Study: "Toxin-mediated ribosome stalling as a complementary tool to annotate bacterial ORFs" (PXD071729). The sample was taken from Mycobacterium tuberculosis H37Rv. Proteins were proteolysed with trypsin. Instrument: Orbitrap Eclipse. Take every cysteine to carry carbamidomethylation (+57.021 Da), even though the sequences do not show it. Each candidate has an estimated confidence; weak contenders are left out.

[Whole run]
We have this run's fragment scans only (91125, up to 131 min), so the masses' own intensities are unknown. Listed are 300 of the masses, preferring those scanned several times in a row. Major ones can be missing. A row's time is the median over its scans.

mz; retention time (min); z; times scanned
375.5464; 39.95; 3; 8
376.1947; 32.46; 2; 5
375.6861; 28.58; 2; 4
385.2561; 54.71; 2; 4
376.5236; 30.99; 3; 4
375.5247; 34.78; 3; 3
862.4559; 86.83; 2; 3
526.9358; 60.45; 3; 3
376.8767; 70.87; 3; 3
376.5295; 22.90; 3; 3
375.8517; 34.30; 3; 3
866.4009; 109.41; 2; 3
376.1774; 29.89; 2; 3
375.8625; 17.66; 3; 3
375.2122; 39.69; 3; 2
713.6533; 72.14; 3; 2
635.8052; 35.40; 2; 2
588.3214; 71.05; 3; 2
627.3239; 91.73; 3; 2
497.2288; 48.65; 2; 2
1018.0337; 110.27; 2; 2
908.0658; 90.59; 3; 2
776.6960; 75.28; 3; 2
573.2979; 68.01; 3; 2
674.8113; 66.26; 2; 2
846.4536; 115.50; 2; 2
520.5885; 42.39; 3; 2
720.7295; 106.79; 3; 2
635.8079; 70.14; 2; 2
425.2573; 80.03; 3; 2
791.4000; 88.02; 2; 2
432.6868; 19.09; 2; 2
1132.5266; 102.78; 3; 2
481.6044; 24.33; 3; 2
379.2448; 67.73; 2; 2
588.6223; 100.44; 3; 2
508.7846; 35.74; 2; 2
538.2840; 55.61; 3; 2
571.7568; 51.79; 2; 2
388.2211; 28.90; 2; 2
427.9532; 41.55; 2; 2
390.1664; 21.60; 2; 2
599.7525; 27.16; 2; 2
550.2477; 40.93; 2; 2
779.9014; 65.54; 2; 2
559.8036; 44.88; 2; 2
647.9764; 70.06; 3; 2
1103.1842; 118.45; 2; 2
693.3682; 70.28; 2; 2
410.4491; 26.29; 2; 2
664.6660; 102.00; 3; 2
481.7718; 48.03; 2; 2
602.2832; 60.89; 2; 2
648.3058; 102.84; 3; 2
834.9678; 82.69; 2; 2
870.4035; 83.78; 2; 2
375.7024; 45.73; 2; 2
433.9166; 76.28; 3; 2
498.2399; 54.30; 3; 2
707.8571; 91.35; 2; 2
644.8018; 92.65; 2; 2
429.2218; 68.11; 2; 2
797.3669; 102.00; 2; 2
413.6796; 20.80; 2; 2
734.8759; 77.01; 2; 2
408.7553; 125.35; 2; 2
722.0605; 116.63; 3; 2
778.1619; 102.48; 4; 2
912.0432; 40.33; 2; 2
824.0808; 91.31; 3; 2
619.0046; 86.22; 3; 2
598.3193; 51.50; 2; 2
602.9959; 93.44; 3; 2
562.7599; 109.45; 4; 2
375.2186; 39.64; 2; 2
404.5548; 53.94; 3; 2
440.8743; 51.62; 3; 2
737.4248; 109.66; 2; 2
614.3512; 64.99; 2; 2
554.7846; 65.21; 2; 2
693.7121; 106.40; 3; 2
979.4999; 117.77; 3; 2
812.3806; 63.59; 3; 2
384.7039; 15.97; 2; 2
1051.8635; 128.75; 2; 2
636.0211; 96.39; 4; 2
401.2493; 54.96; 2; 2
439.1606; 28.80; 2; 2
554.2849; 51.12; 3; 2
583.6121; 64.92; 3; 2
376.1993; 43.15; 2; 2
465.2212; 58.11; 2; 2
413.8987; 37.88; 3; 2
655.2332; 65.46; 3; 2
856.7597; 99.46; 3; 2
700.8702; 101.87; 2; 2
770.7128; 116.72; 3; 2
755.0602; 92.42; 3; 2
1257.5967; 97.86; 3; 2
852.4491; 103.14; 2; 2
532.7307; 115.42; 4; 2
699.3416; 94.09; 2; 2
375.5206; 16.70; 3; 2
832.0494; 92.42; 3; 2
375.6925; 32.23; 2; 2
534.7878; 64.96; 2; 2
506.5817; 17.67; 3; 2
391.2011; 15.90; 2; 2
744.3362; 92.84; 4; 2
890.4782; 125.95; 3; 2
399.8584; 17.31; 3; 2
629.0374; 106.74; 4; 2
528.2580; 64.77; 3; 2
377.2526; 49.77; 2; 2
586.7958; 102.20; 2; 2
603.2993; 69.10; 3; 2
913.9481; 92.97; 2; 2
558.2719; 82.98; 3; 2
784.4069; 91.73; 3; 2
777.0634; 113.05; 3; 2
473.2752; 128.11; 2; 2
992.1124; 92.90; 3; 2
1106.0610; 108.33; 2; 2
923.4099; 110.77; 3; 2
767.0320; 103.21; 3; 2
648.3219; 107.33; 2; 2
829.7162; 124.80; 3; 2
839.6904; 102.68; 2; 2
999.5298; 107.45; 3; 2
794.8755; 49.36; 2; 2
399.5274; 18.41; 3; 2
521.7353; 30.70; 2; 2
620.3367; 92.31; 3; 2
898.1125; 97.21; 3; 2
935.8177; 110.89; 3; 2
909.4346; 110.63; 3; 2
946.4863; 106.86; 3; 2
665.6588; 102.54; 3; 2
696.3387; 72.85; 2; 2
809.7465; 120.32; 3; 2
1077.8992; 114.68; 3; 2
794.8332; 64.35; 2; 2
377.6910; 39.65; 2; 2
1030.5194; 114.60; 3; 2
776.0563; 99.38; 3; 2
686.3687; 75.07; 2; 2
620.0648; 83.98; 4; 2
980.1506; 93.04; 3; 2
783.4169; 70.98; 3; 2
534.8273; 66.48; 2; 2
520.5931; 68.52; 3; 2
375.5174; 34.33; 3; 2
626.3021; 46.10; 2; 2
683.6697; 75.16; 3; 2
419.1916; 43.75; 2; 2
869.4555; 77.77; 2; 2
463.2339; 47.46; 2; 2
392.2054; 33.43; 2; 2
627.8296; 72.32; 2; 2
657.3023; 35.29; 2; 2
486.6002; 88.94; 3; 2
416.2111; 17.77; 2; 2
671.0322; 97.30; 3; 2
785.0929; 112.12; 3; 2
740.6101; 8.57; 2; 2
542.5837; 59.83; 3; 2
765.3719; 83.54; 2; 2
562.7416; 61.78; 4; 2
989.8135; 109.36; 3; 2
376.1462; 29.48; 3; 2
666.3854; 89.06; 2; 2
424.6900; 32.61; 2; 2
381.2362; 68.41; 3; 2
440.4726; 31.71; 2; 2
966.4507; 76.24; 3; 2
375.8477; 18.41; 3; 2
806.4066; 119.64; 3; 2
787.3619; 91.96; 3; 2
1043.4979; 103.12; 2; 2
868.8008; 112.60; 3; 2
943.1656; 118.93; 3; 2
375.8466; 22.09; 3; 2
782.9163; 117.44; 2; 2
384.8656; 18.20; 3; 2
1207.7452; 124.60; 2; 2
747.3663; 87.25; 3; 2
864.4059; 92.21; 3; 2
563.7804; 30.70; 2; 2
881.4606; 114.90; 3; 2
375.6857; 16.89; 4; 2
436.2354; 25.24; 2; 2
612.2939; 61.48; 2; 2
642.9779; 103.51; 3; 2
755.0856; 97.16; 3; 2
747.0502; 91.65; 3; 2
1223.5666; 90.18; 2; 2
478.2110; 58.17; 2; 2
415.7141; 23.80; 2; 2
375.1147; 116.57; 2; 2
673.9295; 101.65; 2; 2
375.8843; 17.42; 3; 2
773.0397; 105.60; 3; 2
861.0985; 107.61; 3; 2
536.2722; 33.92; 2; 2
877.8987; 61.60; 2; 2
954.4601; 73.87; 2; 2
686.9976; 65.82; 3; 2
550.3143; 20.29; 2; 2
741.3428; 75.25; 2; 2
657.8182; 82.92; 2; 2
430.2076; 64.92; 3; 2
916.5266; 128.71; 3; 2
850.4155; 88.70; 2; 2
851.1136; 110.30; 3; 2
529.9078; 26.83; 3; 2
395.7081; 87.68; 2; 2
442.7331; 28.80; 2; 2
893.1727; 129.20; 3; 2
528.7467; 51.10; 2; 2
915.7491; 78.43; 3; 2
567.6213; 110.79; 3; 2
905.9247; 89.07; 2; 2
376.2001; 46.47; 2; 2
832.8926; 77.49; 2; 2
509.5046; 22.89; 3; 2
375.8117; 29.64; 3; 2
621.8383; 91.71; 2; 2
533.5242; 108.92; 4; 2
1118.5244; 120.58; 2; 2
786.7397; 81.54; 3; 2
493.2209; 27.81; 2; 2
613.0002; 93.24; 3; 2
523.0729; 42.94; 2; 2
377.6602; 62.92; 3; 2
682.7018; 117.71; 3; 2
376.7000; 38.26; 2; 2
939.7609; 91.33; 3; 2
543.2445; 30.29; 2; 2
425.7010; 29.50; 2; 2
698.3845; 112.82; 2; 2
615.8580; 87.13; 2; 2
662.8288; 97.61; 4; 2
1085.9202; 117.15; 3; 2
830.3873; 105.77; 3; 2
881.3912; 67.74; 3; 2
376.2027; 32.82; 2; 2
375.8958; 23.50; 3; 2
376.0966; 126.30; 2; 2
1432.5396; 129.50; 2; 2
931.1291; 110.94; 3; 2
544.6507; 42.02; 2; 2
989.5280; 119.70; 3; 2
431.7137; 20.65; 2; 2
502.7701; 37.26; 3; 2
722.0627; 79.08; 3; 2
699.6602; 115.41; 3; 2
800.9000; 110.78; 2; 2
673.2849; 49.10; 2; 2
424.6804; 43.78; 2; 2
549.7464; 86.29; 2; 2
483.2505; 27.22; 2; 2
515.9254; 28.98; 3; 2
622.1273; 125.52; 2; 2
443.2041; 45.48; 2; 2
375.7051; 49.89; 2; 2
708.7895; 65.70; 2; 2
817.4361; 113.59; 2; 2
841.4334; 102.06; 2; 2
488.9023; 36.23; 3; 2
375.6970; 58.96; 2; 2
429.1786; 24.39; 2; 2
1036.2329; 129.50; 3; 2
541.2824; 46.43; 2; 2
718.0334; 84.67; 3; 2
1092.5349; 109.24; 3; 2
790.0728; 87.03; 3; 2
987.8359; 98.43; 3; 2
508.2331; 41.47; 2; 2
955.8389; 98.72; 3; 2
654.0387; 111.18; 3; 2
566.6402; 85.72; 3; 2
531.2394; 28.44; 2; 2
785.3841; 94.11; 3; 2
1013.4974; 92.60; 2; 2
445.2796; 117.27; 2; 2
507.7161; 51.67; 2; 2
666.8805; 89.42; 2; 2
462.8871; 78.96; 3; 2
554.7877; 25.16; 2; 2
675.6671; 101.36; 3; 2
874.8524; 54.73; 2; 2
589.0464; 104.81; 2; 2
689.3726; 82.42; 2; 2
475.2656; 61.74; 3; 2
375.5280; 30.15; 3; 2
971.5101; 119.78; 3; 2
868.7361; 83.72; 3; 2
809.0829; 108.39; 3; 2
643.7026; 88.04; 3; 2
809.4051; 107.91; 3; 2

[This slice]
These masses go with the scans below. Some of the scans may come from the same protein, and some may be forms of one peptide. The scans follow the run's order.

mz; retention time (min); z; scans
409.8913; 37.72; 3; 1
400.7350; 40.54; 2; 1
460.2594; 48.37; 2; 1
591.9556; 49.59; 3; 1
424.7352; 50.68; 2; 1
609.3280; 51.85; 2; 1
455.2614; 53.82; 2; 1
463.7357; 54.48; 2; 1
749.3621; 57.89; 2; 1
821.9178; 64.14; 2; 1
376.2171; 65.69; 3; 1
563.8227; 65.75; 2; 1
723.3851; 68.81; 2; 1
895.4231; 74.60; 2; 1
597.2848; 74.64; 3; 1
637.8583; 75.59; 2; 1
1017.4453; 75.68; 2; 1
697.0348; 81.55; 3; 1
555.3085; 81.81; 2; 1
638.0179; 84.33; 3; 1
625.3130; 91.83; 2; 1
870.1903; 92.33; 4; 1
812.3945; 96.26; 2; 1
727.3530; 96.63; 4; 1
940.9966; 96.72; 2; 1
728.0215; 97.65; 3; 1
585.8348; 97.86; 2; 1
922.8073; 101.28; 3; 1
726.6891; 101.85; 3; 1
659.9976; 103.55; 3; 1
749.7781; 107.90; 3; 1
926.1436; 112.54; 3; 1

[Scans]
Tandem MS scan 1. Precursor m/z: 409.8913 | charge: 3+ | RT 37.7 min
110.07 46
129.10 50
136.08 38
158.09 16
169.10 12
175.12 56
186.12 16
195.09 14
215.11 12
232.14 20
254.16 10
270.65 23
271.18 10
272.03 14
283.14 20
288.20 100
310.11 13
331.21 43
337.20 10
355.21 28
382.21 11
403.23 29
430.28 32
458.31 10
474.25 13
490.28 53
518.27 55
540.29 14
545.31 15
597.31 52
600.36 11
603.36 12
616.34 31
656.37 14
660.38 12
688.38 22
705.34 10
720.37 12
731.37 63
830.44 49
Matches:
* RPTYIGHDLR (almost certain)
From: D-glycerol 3-phosphate phosphatase (Rv1692, O33194)
What each peak is: 110.07: imm. H, 136.08: imm. Y, 158.09: y1-NH3, 175.12: y1, 195.09: internal GH, 254.16: b2, 270.65: y4(2+), 271.18: y2-NH3, 288.20: y2, 310.11: internal GHD, 337.20: b3-H2O, 355.21: b3, 403.23: y3, 490.28: a4, 518.27: b4, 540.29: y4, 597.31: y5, 660.38: a6, 688.38: b6

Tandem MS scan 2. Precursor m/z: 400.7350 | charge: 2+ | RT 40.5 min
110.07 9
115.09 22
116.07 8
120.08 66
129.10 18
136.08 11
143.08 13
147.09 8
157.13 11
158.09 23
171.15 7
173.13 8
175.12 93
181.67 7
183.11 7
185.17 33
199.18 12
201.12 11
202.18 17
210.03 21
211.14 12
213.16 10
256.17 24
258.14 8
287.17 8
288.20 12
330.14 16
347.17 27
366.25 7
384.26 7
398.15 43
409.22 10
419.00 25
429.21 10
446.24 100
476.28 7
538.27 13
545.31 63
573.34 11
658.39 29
Matches:
* AALVVGDR (almost certain)
From: D-glycerol 3-phosphate phosphatase (Rv1692, O33194)
What each peak is: 115.09: a2, 143.08: b2, 158.09: y1-NH3, 175.12: y1, 185.17: internal LV-CO, 213.16: internal LV, 256.17: b3, 330.14: y3-NH3, 347.17: y3, 429.21: y4-NH3, 446.24: y4, 545.31: y5, 658.39: y6

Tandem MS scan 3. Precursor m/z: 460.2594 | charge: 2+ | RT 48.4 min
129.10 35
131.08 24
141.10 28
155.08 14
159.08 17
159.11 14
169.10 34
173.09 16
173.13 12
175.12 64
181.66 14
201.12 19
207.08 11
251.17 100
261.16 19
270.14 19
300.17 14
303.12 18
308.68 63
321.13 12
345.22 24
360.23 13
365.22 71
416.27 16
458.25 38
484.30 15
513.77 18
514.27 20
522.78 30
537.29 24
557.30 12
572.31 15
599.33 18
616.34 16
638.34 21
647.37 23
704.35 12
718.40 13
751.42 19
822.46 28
Matches:
* PALTGPHAR (almost certain)
From: Copper-sensing transcriptional repressor CsoR (csoR, P9WP49)
What each peak is: 141.10: a2, 169.10: b2, 175.12: y1, 365.22: b4-H2O, 638.34: y6, 751.42: y7, 822.46: y8

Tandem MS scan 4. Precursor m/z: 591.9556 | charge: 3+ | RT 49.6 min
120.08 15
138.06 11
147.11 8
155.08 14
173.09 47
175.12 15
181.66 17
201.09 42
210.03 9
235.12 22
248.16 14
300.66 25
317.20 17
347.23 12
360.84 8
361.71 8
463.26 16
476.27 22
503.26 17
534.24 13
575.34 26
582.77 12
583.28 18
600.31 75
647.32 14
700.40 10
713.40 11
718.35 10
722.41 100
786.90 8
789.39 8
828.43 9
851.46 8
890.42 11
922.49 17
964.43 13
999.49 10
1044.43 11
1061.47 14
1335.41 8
Matches:
* PHPSDLQNGDLPADAAR (almost certain)
From: Probable peptidoglycan biosynthesis protein MviN (mviN, P9WJK3)
What each peak is: 175.12: y1, 235.12: b2, 300.66: y6(2+), 317.20: y3, 503.26: y5, 534.24: b5, 583.28: y6-NH3, 600.31: y6, 647.32: b6, 713.40: y7, 828.43: y8, 999.49: y10, 1044.43: b10-NH3, 1061.47: b10

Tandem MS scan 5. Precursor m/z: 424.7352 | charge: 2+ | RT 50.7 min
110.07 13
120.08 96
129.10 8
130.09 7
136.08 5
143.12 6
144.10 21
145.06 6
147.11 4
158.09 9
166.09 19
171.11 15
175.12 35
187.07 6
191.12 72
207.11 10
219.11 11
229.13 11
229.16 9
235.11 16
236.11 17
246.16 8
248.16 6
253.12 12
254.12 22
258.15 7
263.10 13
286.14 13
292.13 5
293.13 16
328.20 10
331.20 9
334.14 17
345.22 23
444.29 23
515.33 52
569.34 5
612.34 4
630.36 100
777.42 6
Matches:
* AFDAVVAR (almost certain)
From: Serine/threonine-protein kinase PknH (pknH, P9WI71)
What each peak is: 120.08: imm. F, 143.12: internal AV-CO, 158.09: y1-NH3, 171.11: internal AV, 175.12: y1, 187.07: internal DA, 191.12: a2, 219.11: b2, 229.13: y2-NH3, 235.11: internal FD-CO, 246.16: y2, 263.10: internal FD, 286.14: internal DAV, 328.20: y3-NH3, 334.14: b3, 345.22: y3, 444.29: y4, 515.33: y5, 630.36: y6, 777.42: y7

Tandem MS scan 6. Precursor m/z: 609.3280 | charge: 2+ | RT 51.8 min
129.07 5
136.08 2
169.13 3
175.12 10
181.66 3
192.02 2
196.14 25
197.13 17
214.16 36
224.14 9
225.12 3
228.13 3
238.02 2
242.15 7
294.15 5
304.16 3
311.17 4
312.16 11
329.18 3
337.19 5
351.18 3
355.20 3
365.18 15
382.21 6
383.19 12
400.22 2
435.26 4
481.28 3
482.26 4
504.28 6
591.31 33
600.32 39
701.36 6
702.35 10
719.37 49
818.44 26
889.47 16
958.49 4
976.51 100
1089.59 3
Matches:
* QISAVQSSLER (almost certain)
From: Copper-sensing transcriptional repressor CsoR (csoR, P9WP49)
What each peak is: 175.12: y1, 214.16: a2, 224.14: b2-H2O, 225.12: b2-NH3, 228.13: internal VQ, 242.15: b2, 304.16: y2, 311.17: b3-H2O, 312.16: b3-NH3, 329.18: b3, 351.18: y6-H2O(2+), 382.21: b4-H2O, 383.19: b4-NH3, 400.22: b4, 481.28: b5-H2O, 482.26: b5-NH3, 504.28: y4, 591.31: y5, 600.32: precursor-H2O(2+), 701.36: y6-H2O, 702.35: y6-NH3, 719.37: y6, 818.44: y7, 889.47: y8, 958.49: y9-H2O, 976.51: y9, 1089.59: y10

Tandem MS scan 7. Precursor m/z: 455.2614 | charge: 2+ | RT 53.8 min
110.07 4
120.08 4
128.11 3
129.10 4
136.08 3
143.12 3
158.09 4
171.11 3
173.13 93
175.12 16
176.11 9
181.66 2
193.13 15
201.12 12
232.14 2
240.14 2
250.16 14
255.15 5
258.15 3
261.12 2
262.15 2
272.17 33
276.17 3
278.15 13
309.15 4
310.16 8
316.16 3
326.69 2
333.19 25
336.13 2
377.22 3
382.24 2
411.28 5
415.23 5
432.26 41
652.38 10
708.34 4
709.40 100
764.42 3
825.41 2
Matches: unidentified

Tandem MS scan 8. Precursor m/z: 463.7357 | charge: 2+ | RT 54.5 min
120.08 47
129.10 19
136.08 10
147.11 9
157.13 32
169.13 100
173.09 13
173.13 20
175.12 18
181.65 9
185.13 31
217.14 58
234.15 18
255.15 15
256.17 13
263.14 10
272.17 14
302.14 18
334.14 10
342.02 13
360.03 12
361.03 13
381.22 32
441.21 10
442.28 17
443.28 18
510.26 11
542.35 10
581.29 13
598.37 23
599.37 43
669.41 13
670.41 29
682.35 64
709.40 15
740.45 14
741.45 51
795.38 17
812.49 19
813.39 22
Matches:
* LMTAEFSK (almost certain)
From: Serine/threonine-protein kinase PknH (pknH, P9WI71)
What each peak is: 120.08: imm. F, 129.10: y1-H2O, 147.11: y1, 217.14: a2, 234.15: y2, 302.14: internal TAE, 381.22: y3, 510.26: y4, 581.29: y5, 682.35: y6, 795.38: y7-H2O, 813.39: y7
Another precursor seems to contribute: LAAAGVAVPR/2 at m/z 462.78, with 175.12: y1, 185.13: b2, 256.17: b3, 272.17: y2, 442.28: y4, 598.37: y6, 669.41: y7, 740.45: y8

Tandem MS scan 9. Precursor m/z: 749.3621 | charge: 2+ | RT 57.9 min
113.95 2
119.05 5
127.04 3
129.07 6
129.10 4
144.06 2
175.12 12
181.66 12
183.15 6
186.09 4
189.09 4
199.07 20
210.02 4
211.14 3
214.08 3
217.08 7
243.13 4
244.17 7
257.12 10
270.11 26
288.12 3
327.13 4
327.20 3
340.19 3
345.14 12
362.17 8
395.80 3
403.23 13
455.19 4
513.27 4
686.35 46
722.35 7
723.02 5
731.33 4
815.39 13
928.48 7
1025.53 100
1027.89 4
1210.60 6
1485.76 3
Matches:
* DTAGQPIEPADIDR (almost certain)
From: Probable peptidoglycan biosynthesis protein MviN (mviN, P9WJK3)
What each peak is: 129.07: internal AG, 175.12: y1, 183.15: internal PI-CO, 186.09: internal GQ, 189.09: a2, 199.07: b2-H2O, 211.14: internal PI, 217.08: b2, 243.13: internal IE, 257.12: internal AGQ, 270.11: b3-H2O, 288.12: b3, 327.13: b4-H2O, 340.19: internal PIE, 345.14: b4, 403.23: y3, 455.19: b5-H2O, 513.27: y9(2+), 686.35: y6, 815.39: y7, 928.48: y8, 1025.53: y9, 1210.60: y11

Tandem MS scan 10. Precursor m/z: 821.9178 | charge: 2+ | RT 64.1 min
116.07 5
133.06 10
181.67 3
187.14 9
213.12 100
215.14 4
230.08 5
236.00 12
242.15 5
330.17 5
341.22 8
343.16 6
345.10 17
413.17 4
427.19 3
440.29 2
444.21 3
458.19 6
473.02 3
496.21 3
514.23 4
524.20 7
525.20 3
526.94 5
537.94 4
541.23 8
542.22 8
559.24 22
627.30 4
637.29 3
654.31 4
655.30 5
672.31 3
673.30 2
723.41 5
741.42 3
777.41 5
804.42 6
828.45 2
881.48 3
Matches:
* GAIVVETASASNTAGTPP (highly likely)
From: Uncharacterized PPE family protein PPE50 (PPE50, Q6MX07)
What each peak is: 116.07: y1, 213.12: y2, 242.15: b3, 330.17: internal VET, 341.22: b4, 440.29: b5, 723.41: b8-H2O, 741.42: b8, 828.45: b9, 881.48: b10-H2O

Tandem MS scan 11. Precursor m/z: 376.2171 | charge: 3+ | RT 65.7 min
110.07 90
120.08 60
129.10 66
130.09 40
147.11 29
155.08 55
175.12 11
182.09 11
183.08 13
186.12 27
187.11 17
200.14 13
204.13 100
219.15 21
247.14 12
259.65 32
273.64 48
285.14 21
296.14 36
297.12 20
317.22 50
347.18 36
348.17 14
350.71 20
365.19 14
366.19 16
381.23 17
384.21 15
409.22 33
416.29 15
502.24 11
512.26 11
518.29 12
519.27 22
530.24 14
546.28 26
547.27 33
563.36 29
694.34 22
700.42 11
Matches:
* QANLHFVIGK (almost certain)
From: Large ribosomal subunit protein uL1 (rplA, P9WHC7)
What each peak is: 110.07: imm. H, 120.08: imm. F, 129.10: y1-H2O, 130.09: y1-NH3, 147.11: y1, 182.09: b2-H2O, 183.08: b2-NH3, 186.12: y2-H2O, 187.11: y2-NH3, 204.13: y2, 219.15: internal FV-CO, 247.14: internal FV, 273.64: b5-H2O(2+), 285.14: internal HF, 296.14: b3-H2O, 297.12: b3-NH3, 317.22: y3, 347.18: b6-H2O(2+), 350.71: y6(2+), 365.19: internal NLH, 384.21: internal HFV, 409.22: b4-H2O, 416.29: y4, 512.26: internal NLHF, 546.28: b5-H2O, 547.27: b5-NH3, 563.36: y5, 694.34: b6-NH3, 700.42: y6

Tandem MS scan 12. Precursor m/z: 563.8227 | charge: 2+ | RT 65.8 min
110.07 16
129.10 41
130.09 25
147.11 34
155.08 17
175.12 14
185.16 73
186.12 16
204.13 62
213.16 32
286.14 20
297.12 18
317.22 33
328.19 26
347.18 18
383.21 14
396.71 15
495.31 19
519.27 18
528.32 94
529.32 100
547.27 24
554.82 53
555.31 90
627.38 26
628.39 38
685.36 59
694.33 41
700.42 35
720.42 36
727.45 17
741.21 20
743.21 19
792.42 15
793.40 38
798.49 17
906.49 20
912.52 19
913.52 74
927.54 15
The same neutral mass as scan 11, at another charge and at about the same time. Recurring here: that scan's y1, y2, y3 and y6.
Matches:
* QANLHFVIGK (almost certain)
From: Large ribosomal subunit protein uL1 (rplA, P9WHC7)
What each peak is: 110.07: imm. H, 129.10: y1-H2O, 130.09: y1-NH3, 147.11: y1, 186.12: y2-H2O, 204.13: y2, 297.12: b3-NH3, 317.22: y3, 347.18: b6-H2O(2+), 396.71: b7-H2O(2+), 547.27: b5-NH3, 554.82: precursor-H2O(2+), 555.31: precursor-NH3(2+), 694.33: b6-NH3, 700.42: y6, 792.42: b7-H2O, 793.40: b7-NH3, 906.49: b8-NH3, 927.54: y8
Another precursor seems to contribute: VLDAVVPGVQK/2 at m/z 562.84, with 213.16: b2, 328.19: b3, 528.32: y5, 627.38: y6, 912.52: y9

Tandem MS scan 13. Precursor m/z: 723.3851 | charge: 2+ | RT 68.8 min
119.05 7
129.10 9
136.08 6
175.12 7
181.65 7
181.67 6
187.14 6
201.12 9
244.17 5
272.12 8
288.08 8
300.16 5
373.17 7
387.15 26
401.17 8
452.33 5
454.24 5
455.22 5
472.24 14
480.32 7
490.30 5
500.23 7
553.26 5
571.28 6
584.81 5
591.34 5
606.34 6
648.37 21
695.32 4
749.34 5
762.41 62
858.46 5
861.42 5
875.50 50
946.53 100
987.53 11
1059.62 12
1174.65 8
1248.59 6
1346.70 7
Matches:
* VGDDIALNGTTTLR (almost certain)
From: Putative 8-oxo-dGTP diphosphatase 2 (mutT2, P9WIY1)
What each peak is: 129.10: a2, 175.12: y1, 272.12: b3, 288.08: internal GDD, 300.16: internal DIA, 387.15: b4, 401.17: internal GDDI, 490.30: y4, 500.23: b5, 553.26: b6-H2O, 571.28: b6, 591.34: y5, 648.37: y6, 762.41: y7, 858.46: y8-NH3, 875.50: y8, 946.53: y9, 1059.62: y10, 1174.65: y11, 1346.70: y13

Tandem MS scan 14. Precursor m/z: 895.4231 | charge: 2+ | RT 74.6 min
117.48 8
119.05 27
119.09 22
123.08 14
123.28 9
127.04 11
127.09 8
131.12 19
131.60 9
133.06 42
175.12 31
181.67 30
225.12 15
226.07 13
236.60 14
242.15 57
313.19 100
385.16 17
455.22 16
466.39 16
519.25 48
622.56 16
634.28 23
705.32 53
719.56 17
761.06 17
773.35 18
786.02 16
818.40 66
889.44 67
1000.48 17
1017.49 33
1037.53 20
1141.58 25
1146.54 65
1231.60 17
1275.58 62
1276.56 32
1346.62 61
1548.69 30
Matches:
* LQAMAEEQALADASADR (almost certain)
From: Peptide chain release factor 1 (prfA, P9WHG3)
What each peak is: 175.12: y1, 225.12: b2-NH3, 242.15: b2, 313.19: b3, 519.25: y5, 634.28: y6, 705.32: y7, 773.35: b7, 818.40: y8, 889.44: y9, 1000.48: y10-NH3, 1017.49: y10, 1146.54: y11, 1275.58: y12, 1346.62: y13, 1548.69: y15

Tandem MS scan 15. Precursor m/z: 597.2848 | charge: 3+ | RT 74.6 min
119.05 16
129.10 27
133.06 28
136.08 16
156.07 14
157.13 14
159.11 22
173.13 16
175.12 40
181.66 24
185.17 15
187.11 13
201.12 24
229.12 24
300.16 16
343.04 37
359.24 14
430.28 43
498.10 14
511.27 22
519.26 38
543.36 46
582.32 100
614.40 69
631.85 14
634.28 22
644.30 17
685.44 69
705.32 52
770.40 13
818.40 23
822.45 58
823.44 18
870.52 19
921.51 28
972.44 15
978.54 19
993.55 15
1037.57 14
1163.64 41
Same neutral mass as scan 14, at another charge and at about the same time. Recurring here: that scan's y1, y5, y6, y7 and y8.
Matches:
* LQAMAEEQALADASADR (highly likely)
From: Peptide chain release factor 1 (prfA, P9WHG3)
What each peak is: 175.12: y1, 519.26: y5, 634.28: y6, 644.30: b6, 705.32: y7, 818.40: y8, 972.44: b9
Another precursor seems to contribute: VLIHSGTGGVGQAAIAIAR/3 at m/z 597.68, with 359.24: y3, 430.28: y4, 543.36: y5, 614.40: y6, 685.44: y7, 921.51: b10, 978.54: b11

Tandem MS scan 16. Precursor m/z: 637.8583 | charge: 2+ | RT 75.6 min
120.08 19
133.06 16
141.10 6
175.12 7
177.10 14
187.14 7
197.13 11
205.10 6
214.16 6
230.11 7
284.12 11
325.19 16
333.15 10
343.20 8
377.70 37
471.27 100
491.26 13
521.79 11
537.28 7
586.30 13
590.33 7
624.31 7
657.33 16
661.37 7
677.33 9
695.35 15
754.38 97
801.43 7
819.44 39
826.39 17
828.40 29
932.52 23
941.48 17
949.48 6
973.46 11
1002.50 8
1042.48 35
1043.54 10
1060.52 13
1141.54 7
Matches:
* LTQLGTAVGTWK (highly likely)
From: Serine/threonine-protein kinase PknH (pknH, P9WI71)
What each peak is: 187.14: a2, 197.13: b2-H2O, 230.11: internal GTA, 325.19: b3-H2O, 343.20: b3, 491.26: y4, 521.79: y10-H2O(2+), 590.33: y5, 661.37: y6, 801.43: y8-H2O, 819.44: y8, 932.52: y9
Another precursor seems to contribute: TANLHSAMFSVPADPAQR/3 at m/z 638.32, with 175.12: y1, 471.27: y4, 537.28: b5, 586.30: y5, 624.31: b6, 657.33: y6, 695.35: b7, 754.38: y7, 826.39: b8, 973.46: b9

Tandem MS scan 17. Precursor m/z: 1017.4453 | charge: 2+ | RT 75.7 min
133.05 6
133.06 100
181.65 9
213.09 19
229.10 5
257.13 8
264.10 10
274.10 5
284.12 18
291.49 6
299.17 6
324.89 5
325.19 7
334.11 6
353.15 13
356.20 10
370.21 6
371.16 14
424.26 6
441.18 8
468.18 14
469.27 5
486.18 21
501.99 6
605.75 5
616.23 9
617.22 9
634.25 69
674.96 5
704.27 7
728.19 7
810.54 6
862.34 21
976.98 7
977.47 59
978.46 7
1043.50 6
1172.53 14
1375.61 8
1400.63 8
Matches:
* LGGAAVGESATEEPMPDASNM (highly likely)
From: Copper-sensing transcriptional repressor CsoR (csoR, P9WP49)
What each peak is: 264.10: y2, 274.10: internal GES, 284.12: internal PDA, 299.17: b4, 334.11: y3-NH3, 370.21: b5, 371.16: internal PDAS, 441.18: internal PMPD, 469.27: b6, 616.23: y6-H2O, 617.22: y6-NH3, 634.25: y6, 862.34: y8, 1043.50: b12, 1172.53: b13, 1400.63: b15

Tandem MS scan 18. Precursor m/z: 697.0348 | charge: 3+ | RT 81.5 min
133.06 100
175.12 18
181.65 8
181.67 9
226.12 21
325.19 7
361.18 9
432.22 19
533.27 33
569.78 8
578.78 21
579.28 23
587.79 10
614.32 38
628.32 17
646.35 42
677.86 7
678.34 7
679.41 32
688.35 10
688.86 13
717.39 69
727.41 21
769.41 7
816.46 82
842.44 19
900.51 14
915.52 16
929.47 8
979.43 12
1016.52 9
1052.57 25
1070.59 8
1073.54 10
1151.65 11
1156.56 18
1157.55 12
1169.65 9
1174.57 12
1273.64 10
Matches:
* QRDTLIDSSGTVVAITAADR (almost certain)
From: Immunity factor for TNT (Rv3902c, O05443)
What each peak is: 175.12: y1, 361.18: y3, 432.22: y4, 533.27: y5, 578.78: b11-H2O(2+), 579.28: b11-H2O(2+) isotope, 587.79: b11(2+), 614.32: b5, 628.32: b12-H2O(2+), 646.35: y6, 678.34: b13-NH3(2+), 717.39: y7, 727.41: b6, 816.46: y8, 842.44: b7, 929.47: b8, 1156.56: b11-H2O, 1157.55: b11-NH3, 1174.57: b11, 1273.64: b12

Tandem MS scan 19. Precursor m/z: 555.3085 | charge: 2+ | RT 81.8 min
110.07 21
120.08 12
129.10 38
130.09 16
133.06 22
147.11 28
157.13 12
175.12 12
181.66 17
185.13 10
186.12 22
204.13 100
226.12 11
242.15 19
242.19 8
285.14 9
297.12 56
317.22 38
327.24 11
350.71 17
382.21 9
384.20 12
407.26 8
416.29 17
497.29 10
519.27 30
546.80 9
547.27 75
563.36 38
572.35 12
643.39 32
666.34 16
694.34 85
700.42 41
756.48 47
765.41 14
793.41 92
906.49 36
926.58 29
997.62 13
Against scan 11, this peptide measures about 17.03 Da lighter. Recurring here: that scan's y1, y2, y3, y4, y5, y6 and y6(2+).
Matches:
* (-17.03)-QANLHFVIGK (almost certain)
From: Large ribosomal subunit protein uL1 (rplA, P9WHC7)
What each peak is: 110.07: imm. H, 120.08: imm. F, 129.10: y1-H2O, 130.09: y1-NH3, 147.11: y1, 186.12: y2-H2O, 204.13: y2, 285.14: internal HF, 297.12: b3, 317.22: y3, 350.71: y6(2+), 384.20: internal HFV, 407.26: y7(2+), 416.29: y4, 497.29: internal LHFV, 519.27: a5, 546.80: precursor-NH3(2+), 547.27: b5, 563.36: y5, 666.34: a6, 694.34: b6, 700.42: y6, 765.41: a7, 793.41: b7, 906.49: b8
Another precursor seems to contribute: IAGILAVQAVR/2 at m/z 555.85, with 175.12: y1, 185.13: b2, 242.15: b3, 572.35: y5, 643.39: y6, 756.48: y7, 926.58: y9, 997.62: y10

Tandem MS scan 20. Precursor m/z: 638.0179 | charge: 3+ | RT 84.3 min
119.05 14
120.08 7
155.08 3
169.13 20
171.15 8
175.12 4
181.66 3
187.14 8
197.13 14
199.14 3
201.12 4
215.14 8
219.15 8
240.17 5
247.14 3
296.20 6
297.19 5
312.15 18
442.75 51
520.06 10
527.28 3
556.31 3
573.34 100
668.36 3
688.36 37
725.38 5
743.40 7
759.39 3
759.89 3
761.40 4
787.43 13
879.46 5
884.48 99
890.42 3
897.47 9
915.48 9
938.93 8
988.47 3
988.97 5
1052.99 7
Matches:
* ITVSTTTGPGIPVDPSITR (highly likely)
From: Large ribosomal subunit protein uL1 (rplA, P9WHC7)
What each peak is: 155.08: internal GP, 175.12: y1, 187.14: a2, 197.13: b2-H2O, 201.12: internal TV, 215.14: b2, 296.20: b3-H2O, 312.15: internal PVD, 442.75: y8(2+), 556.31: y5-NH3, 573.34: y5, 688.36: y6, 743.40: b8-H2O, 761.40: b8, 787.43: y7, 884.48: y8, 897.47: b10-H2O, 915.48: b10

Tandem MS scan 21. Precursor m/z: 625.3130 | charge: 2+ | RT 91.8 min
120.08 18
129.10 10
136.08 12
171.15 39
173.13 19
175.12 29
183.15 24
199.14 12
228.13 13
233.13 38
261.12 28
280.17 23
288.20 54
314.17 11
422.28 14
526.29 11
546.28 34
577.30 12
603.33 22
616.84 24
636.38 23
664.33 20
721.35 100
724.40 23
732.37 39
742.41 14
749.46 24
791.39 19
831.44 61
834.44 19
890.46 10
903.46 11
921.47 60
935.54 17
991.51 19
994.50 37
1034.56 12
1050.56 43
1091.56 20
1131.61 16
Matches:
* SAPYVEWLER (almost certain)
From: Uncharacterized PPE family protein PPE50 (PPE50, Q6MX07)
What each peak is: 136.08: imm. Y, 175.12: y1, 228.13: a3, 546.28: y8(2+), 603.33: y4, 732.37: y5, 831.44: y6, 994.50: y7, 1091.56: y8

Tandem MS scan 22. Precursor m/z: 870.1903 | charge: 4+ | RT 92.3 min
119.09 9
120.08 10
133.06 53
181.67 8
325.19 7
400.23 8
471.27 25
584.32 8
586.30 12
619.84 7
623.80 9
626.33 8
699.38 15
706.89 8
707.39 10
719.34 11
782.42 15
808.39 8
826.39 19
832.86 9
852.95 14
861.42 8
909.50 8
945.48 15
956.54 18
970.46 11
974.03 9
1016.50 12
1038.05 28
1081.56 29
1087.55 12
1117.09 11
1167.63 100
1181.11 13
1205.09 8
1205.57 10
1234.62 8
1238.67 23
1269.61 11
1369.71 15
Matches:
* IDRPSENASFGAASGAELPRPVADELQLDAPAGR (highly likely)
From: Probable peptidoglycan biosynthesis protein MviN (mviN, P9WJK3)
What each peak is: 120.08: imm. F, 400.23: y4, 471.27: y5, 586.30: y6, 699.38: y7, 852.95: y16(2+), 909.50: y17(2+), 970.46: b9, 974.03: y18(2+), 1038.05: y20(2+), 1081.56: y21(2+), 1117.09: y22(2+), 1181.11: y24(2+), 1205.09: b24(2+), 1269.61: b25(2+)

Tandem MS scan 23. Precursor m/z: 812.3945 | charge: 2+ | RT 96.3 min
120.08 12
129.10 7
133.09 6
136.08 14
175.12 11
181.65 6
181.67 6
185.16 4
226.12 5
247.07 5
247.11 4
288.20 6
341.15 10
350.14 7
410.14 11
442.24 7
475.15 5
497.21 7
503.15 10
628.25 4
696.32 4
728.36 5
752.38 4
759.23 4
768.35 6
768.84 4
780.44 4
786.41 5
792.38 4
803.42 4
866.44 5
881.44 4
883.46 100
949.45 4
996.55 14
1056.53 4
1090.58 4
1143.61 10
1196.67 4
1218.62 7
Matches:
* MDYAFLPPEINSAR (almost certain)
From: Uncharacterized PPE family protein PPE50 (PPE50, Q6MX07)
What each peak is: 120.08: imm. F, 136.08: imm. Y, 175.12: y1, 247.07: b2, 350.14: internal DYA, 410.14: b3, 442.24: y8(2+), 497.21: internal DYAF, 628.25: b5, 786.41: y7, 866.44: y8-NH3, 883.46: y8, 996.55: y9, 1143.61: y10

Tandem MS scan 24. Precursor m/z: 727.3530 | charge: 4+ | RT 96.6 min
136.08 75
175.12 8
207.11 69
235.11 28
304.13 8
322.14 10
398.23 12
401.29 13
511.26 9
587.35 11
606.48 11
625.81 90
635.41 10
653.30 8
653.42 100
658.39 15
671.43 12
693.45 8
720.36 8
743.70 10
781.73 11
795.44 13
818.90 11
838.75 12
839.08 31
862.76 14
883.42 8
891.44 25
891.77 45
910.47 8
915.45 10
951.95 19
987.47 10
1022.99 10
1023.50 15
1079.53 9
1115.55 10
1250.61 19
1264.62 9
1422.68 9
Matches:
* YASAGDLALAAHEALSDPDQDHAADILR (almost certain)
From: Serine/threonine-protein kinase PknH (pknH, P9WI71)
What each peak is: 136.08: imm. Y, 175.12: y1, 207.11: a2, 235.11: b2, 304.13: b3-H2O, 322.14: b3, 398.23: y7(2+), 401.29: y3, 511.26: y9-NH3(2+), 587.35: y5, 625.81: y11(2+), 658.39: y6, 743.70: y21(3+), 795.44: y7, 818.90: y15(2+), 838.75: y24(3+), 839.08: y24(3+) isotope, 883.42: y16(2+), 891.44: y26(3+), 891.77: y26(3+) isotope, 910.47: y8, 951.95: y17(2+), 987.47: y18(2+), 1022.99: y19(2+), 1023.50: y19(2+) isotope, 1079.53: y20(2+), 1250.61: y11

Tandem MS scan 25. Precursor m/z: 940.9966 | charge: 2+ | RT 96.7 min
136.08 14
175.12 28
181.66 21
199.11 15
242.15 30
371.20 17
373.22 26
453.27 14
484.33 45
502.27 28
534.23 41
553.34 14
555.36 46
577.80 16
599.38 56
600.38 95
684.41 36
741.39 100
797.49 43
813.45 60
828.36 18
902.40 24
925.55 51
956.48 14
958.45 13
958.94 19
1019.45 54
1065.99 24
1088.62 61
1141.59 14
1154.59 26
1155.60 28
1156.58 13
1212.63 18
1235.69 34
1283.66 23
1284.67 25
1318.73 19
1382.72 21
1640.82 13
Matches:
* AGALWVAANVDPTLPTER (highly likely)
From: D-glycerol 3-phosphate phosphatase (Rv1692, O33194)
What each peak is: 175.12: y1, 502.27: y4, 813.45: y7, 1141.59: y10, 1212.63: y11, 1283.66: y12, 1284.67: y12 isotope, 1382.72: y13
Another precursor seems to contribute: IQEEM(+15.99)FYQLEAPVLR/2 at m/z 941.48, with 242.15: b2, 371.20: b3, 484.33: y4, 555.36: y5, 684.41: y6, 797.49: y7, 925.55: y8, 1088.62: y9, 1235.69: y10

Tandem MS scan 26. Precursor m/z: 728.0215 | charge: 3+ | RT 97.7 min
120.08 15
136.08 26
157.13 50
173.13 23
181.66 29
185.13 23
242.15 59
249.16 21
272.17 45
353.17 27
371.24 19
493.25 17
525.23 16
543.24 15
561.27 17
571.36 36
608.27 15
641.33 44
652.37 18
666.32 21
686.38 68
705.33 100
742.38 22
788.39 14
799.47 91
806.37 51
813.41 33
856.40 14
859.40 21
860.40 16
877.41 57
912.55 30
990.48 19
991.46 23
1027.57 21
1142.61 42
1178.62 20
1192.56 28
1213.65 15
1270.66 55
Matches:
* IQGGW(+3.99)LEFDAAIATPDQM(+15.99)AK (less likely)
From: Large ribosomal subunit protein uL1 (rplA, P9WHC7), if the peptide is right
What each peak is: 120.08: imm. F, 242.15: b2, 353.17: y6(2+), 493.25: y4, 608.27: y5, 641.33: y6-CH4SO, 705.33: y6, 742.38: y7-CH4SO, 788.39: b7, 806.37: y7, 813.41: y8-CH4SO, 859.40: y8-H2O, 877.41: y8, 990.48: y9, 1192.56: b11

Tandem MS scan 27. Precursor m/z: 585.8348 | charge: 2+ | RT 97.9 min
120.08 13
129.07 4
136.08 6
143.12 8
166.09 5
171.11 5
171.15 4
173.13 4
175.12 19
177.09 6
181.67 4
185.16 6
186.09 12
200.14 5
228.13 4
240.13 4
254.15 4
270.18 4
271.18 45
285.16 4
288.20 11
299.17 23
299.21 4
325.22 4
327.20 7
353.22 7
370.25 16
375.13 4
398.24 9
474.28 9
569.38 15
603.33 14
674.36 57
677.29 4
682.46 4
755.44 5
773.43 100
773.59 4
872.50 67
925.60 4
Matches:
* AGGLVVAEWIR (almost certain)
From: Probable peptidoglycan biosynthesis protein MviN (mviN, P9WJK3)
What each peak is: 129.07: b2, 143.12: internal GL-CO, 171.11: internal GL, 175.12: y1, 186.09: b3, 228.13: internal GGL, 270.18: internal GLV, 271.18: y2-NH3, 288.20: y2, 299.17: b4, 327.20: internal GGLV, 370.25: a5, 398.24: b5, 474.28: y3, 603.33: y4, 674.36: y5, 773.43: y6, 872.50: y7

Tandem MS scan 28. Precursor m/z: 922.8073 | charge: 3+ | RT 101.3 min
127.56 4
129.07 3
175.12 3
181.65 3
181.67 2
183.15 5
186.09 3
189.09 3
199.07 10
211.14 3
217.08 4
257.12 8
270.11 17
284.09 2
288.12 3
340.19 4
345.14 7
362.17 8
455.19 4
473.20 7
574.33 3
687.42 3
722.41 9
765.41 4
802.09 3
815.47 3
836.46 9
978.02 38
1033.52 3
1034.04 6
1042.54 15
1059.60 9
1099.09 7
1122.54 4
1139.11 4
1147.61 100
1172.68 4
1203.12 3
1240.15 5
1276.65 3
Against scan 9, this peptide measures about 1268.69 Da heavier. Recurring here: that scan's b2, b3, b4 and y1. Moved by the same mass, divided by the ion's charge: that scan's y9(2+) to 1147.61 (y21(2+) here).
Matches:
* DTAGQPIEPADIDRDIPFQISAVAAR (almost certain)
From: Probable peptidoglycan biosynthesis protein MviN (mviN, P9WJK3)
What each peak is: 129.07: internal AG, 175.12: y1, 183.15: internal PI-CO, 186.09: internal GQ, 189.09: a2, 199.07: b2-H2O, 211.14: internal PI, 217.08: b2, 257.12: internal AGQ, 270.11: b3-H2O, 288.12: b3, 340.19: internal PIE, 345.14: b4, 455.19: b5-H2O, 473.20: b5, 574.33: y6, 687.42: y7, 722.41: y13(2+), 815.47: y8, 836.46: y15(2+), 978.02: y18(2+), 1042.54: y19(2+), 1059.60: y10, 1099.09: y20(2+), 1139.11: y21-NH3(2+), 1147.61: y21(2+), 1172.68: y11, 1203.12: y22-NH3(2+), 1240.15: y23(2+)

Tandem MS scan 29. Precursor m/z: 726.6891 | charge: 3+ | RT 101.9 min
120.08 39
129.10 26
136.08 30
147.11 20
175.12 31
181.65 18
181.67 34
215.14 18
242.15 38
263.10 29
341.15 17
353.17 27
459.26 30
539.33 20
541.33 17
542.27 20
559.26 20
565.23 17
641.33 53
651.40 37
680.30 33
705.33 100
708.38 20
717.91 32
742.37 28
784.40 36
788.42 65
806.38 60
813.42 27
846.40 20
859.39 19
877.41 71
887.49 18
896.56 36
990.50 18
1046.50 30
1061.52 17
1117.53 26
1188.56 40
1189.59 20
Matches:
* IQGGWLEFDAAIATPDQM(+15.99)AK (almost certain)
From: Large ribosomal subunit protein uL1 (rplA, P9WHC7)
What each peak is: 120.08: imm. F, 129.10: y1-H2O, 147.11: y1, 242.15: b2, 263.10: internal FD, 341.15: internal PDQ, 353.17: y6(2+), 542.27: b5, 641.33: y6-CH4SO, 705.33: y6, 742.37: y7-CH4SO, 784.40: b7, 806.38: y7, 813.42: y8-CH4SO, 859.39: y8-H2O, 877.41: y8, 990.50: y9, 1046.50: b9, 1061.52: y10, 1117.53: b10, 1188.56: b11

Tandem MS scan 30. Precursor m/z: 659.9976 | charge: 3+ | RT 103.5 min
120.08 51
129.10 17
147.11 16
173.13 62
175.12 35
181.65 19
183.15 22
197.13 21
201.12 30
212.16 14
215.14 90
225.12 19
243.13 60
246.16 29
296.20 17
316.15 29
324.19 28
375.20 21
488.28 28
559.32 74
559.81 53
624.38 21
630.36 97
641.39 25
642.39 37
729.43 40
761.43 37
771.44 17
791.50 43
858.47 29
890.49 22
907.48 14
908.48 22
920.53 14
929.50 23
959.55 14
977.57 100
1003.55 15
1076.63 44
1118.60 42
Matches:
* ELVASDESFAAEVAALEAR (almost certain)
From: Peptide chain release factor 1 (prfA, P9WHG3)
What each peak is: 120.08: imm. F, 175.12: y1, 215.14: a2, 225.12: b2-H2O, 243.13: b2, 246.16: y2, 324.19: b3-H2O, 375.20: y3, 488.28: y4, 559.32: y5, 630.36: y6, 729.43: y7, 858.47: y8, 929.50: y9

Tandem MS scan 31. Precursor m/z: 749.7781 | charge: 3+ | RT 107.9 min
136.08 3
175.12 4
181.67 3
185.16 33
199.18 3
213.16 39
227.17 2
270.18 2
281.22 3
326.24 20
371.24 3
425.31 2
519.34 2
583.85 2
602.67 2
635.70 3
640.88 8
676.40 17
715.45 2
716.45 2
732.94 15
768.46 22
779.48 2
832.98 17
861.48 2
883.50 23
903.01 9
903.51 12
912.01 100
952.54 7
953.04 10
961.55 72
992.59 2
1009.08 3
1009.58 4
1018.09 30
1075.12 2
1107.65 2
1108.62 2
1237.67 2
Matches:
* VLIVGTEALANEVAAVGLRPVR (almost certain)
From: D-glycerol 3-phosphate phosphatase (Rv1692, O33194)
What each peak is: 175.12: y1, 185.16: a2, 199.18: internal LI-CO, 213.16: b2, 227.17: internal LI, 270.18: internal IVG, 326.24: b3, 371.24: y3, 425.31: b4, 519.34: y10(2+), 583.85: y11(2+), 640.88: y12(2+), 676.40: y13(2+), 732.94: y14(2+), 768.46: y15(2+), 832.98: y16(2+), 883.50: y17(2+), 903.01: y18-H2O(2+), 903.51: y18-NH3(2+), 912.01: y18(2+), 952.54: y19-H2O(2+), 953.04: y19-NH3(2+), 961.55: y19(2+), 1009.08: y20-H2O(2+), 1009.58: y20-NH3(2+), 1018.09: y20(2+)

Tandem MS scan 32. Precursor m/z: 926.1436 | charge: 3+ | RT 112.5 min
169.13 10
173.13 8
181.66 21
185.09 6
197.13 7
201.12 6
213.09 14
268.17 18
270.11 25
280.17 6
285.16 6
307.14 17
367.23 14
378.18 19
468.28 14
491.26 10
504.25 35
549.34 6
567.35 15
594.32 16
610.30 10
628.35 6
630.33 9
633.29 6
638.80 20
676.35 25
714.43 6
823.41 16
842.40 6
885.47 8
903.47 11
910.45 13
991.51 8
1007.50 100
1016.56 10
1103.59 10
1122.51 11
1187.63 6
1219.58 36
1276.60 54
Matches:
* VTPVAVFNGFAINGIGPDPSFGQIACK (almost certain)
From: Possible protease (Rv3668c, I6YGW2)
What each peak is: 169.13: internal PV-CO, 173.13: a2, 185.09: internal PS, 197.13: internal PV, 201.12: b2, 213.09: internal PD, 268.17: internal PVA, 270.11: internal GPD, 280.17: b3-H2O, 285.16: internal ING, 307.14: y2, 367.23: internal PVAV, 378.18: y3, 468.28: b5, 491.26: y4, 504.25: y9(2+), 549.34: b6-H2O, 567.35: b6, 610.30: y11(2+), 628.35: internal PVAVFN, 630.33: internal PSFGQI, 638.80: y12(2+), 676.35: y6, 714.43: b7, 823.41: y7, 910.45: y8, 1007.50: y9, 1103.59: b11, 1219.58: y11, 1276.60: y12

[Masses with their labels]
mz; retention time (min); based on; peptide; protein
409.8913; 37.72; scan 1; RPTYIGHDLR; Rv1692
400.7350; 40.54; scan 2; AALVVGDR; Rv1692
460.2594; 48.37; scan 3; PALTGPHAR; csoR
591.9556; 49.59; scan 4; PHPSDLQNGDLPADAAR; mviN
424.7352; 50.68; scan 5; AFDAVVAR; pknH
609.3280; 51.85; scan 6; QISAVQSSLER; csoR
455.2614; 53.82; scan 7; not assigned; -
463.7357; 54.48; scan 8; LMTAEFSK; pknH
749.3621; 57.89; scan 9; DTAGQPIEPADIDR; mviN
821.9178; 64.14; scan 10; GAIVVETASASNTAGTPP; PPE50
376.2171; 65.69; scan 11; QANLHFVIGK; rplA
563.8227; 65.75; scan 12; QANLHFVIGK; rplA
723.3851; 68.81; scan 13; VGDDIALNGTTTLR; mutT2
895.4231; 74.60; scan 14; LQAMAEEQALADASADR; prfA
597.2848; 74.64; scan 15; LQAMAEEQALADASADR; prfA
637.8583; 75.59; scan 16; LTQLGTAVGTWK; pknH
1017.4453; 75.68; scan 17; LGGAAVGESATEEPMPDASNM; csoR
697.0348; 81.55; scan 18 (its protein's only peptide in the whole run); QRDTLIDSSGTVVAITAADR; Rv3902c (rests on one peptide)
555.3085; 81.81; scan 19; (-17.03)-QANLHFVIGK; rplA
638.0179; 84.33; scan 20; ITVSTTTGPGIPVDPSITR; rplA
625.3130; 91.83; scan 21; SAPYVEWLER; PPE50
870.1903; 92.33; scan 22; IDRPSENASFGAASGAELPRPVADELQLDAPAGR; mviN
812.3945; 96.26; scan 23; MDYAFLPPEINSAR; PPE50
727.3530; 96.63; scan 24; YASAGDLALAAHEALSDPDQDHAADILR; pknH
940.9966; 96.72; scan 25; AGALWVAANVDPTLPTER; Rv1692
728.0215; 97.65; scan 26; IQGGW(+3.99)LEFDAAIATPDQM(+15.99)AK (only a guess); rplA, if the peptide is right
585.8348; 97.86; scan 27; AGGLVVAEWIR; mviN
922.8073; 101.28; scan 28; DTAGQPIEPADIDRDIPFQISAVAAR; mviN
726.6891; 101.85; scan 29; IQGGWLEFDAAIATPDQM(+15.99)AK; rplA
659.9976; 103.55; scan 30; ELVASDESFAAEVAALEAR; prfA
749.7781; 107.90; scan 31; VLIVGTEALANEVAAVGLRPVR; Rv1692
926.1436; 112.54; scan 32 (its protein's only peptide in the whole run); VTPVAVFNGFAINGIGPDPSFGQIACK; Possible protease (I6YGW2) (rests on one peptide)

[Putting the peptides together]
- Scans 1, 2, 25 and 31: 4 peptides of D-glycerol 3-phosphate phosphatase (Rv1692, O33194). These scans cover residues 91-112, 143-160, 203-210 and 246-255 of its 353 residues.
- Scans 3, 6 and 17: 3 peptides of Copper-sensing transcriptional repressor CsoR (csoR, P9WP49). These scans cover residues 42-52 and 90-119 of its 119 residues.
- Scans 4, 9, 22, 27 and 28: 5 peptides of Probable peptidoglycan biosynthesis protein MviN (mviN, P9WJK3). These scans cover residues 618-651, 659-675, 781-791 and 894-919 of its 1184 residues.
- Scans 5, 8, 16 and 24: 4 peptides of Serine/threonine-protein kinase PknH (pknH, P9WI71). These scans cover residues 46-53, 169-180, 245-252 and 262-289 of its 626 residues.
- Scans 10, 21 and 23: 3 peptides of Uncharacterized PPE family protein PPE50 (PPE50, Q6MX07). These scans cover residues 1-14, 69-78 and 115-132 of its 132 residues.
- Scans 11, 12, 19, 20 and 29: 3 peptides of Large ribosomal subunit protein uL1 (rplA, P9WHC7). These scans cover residues 104-123, 168-177 and 212-230 of its 235 residues. Scan 26 may belong here too.
- Scans 14, 15 and 30: 2 peptides of Peptide chain release factor 1 (prfA, P9WHG3). These scans cover residues 66-84 and 279-295 of its 357 residues.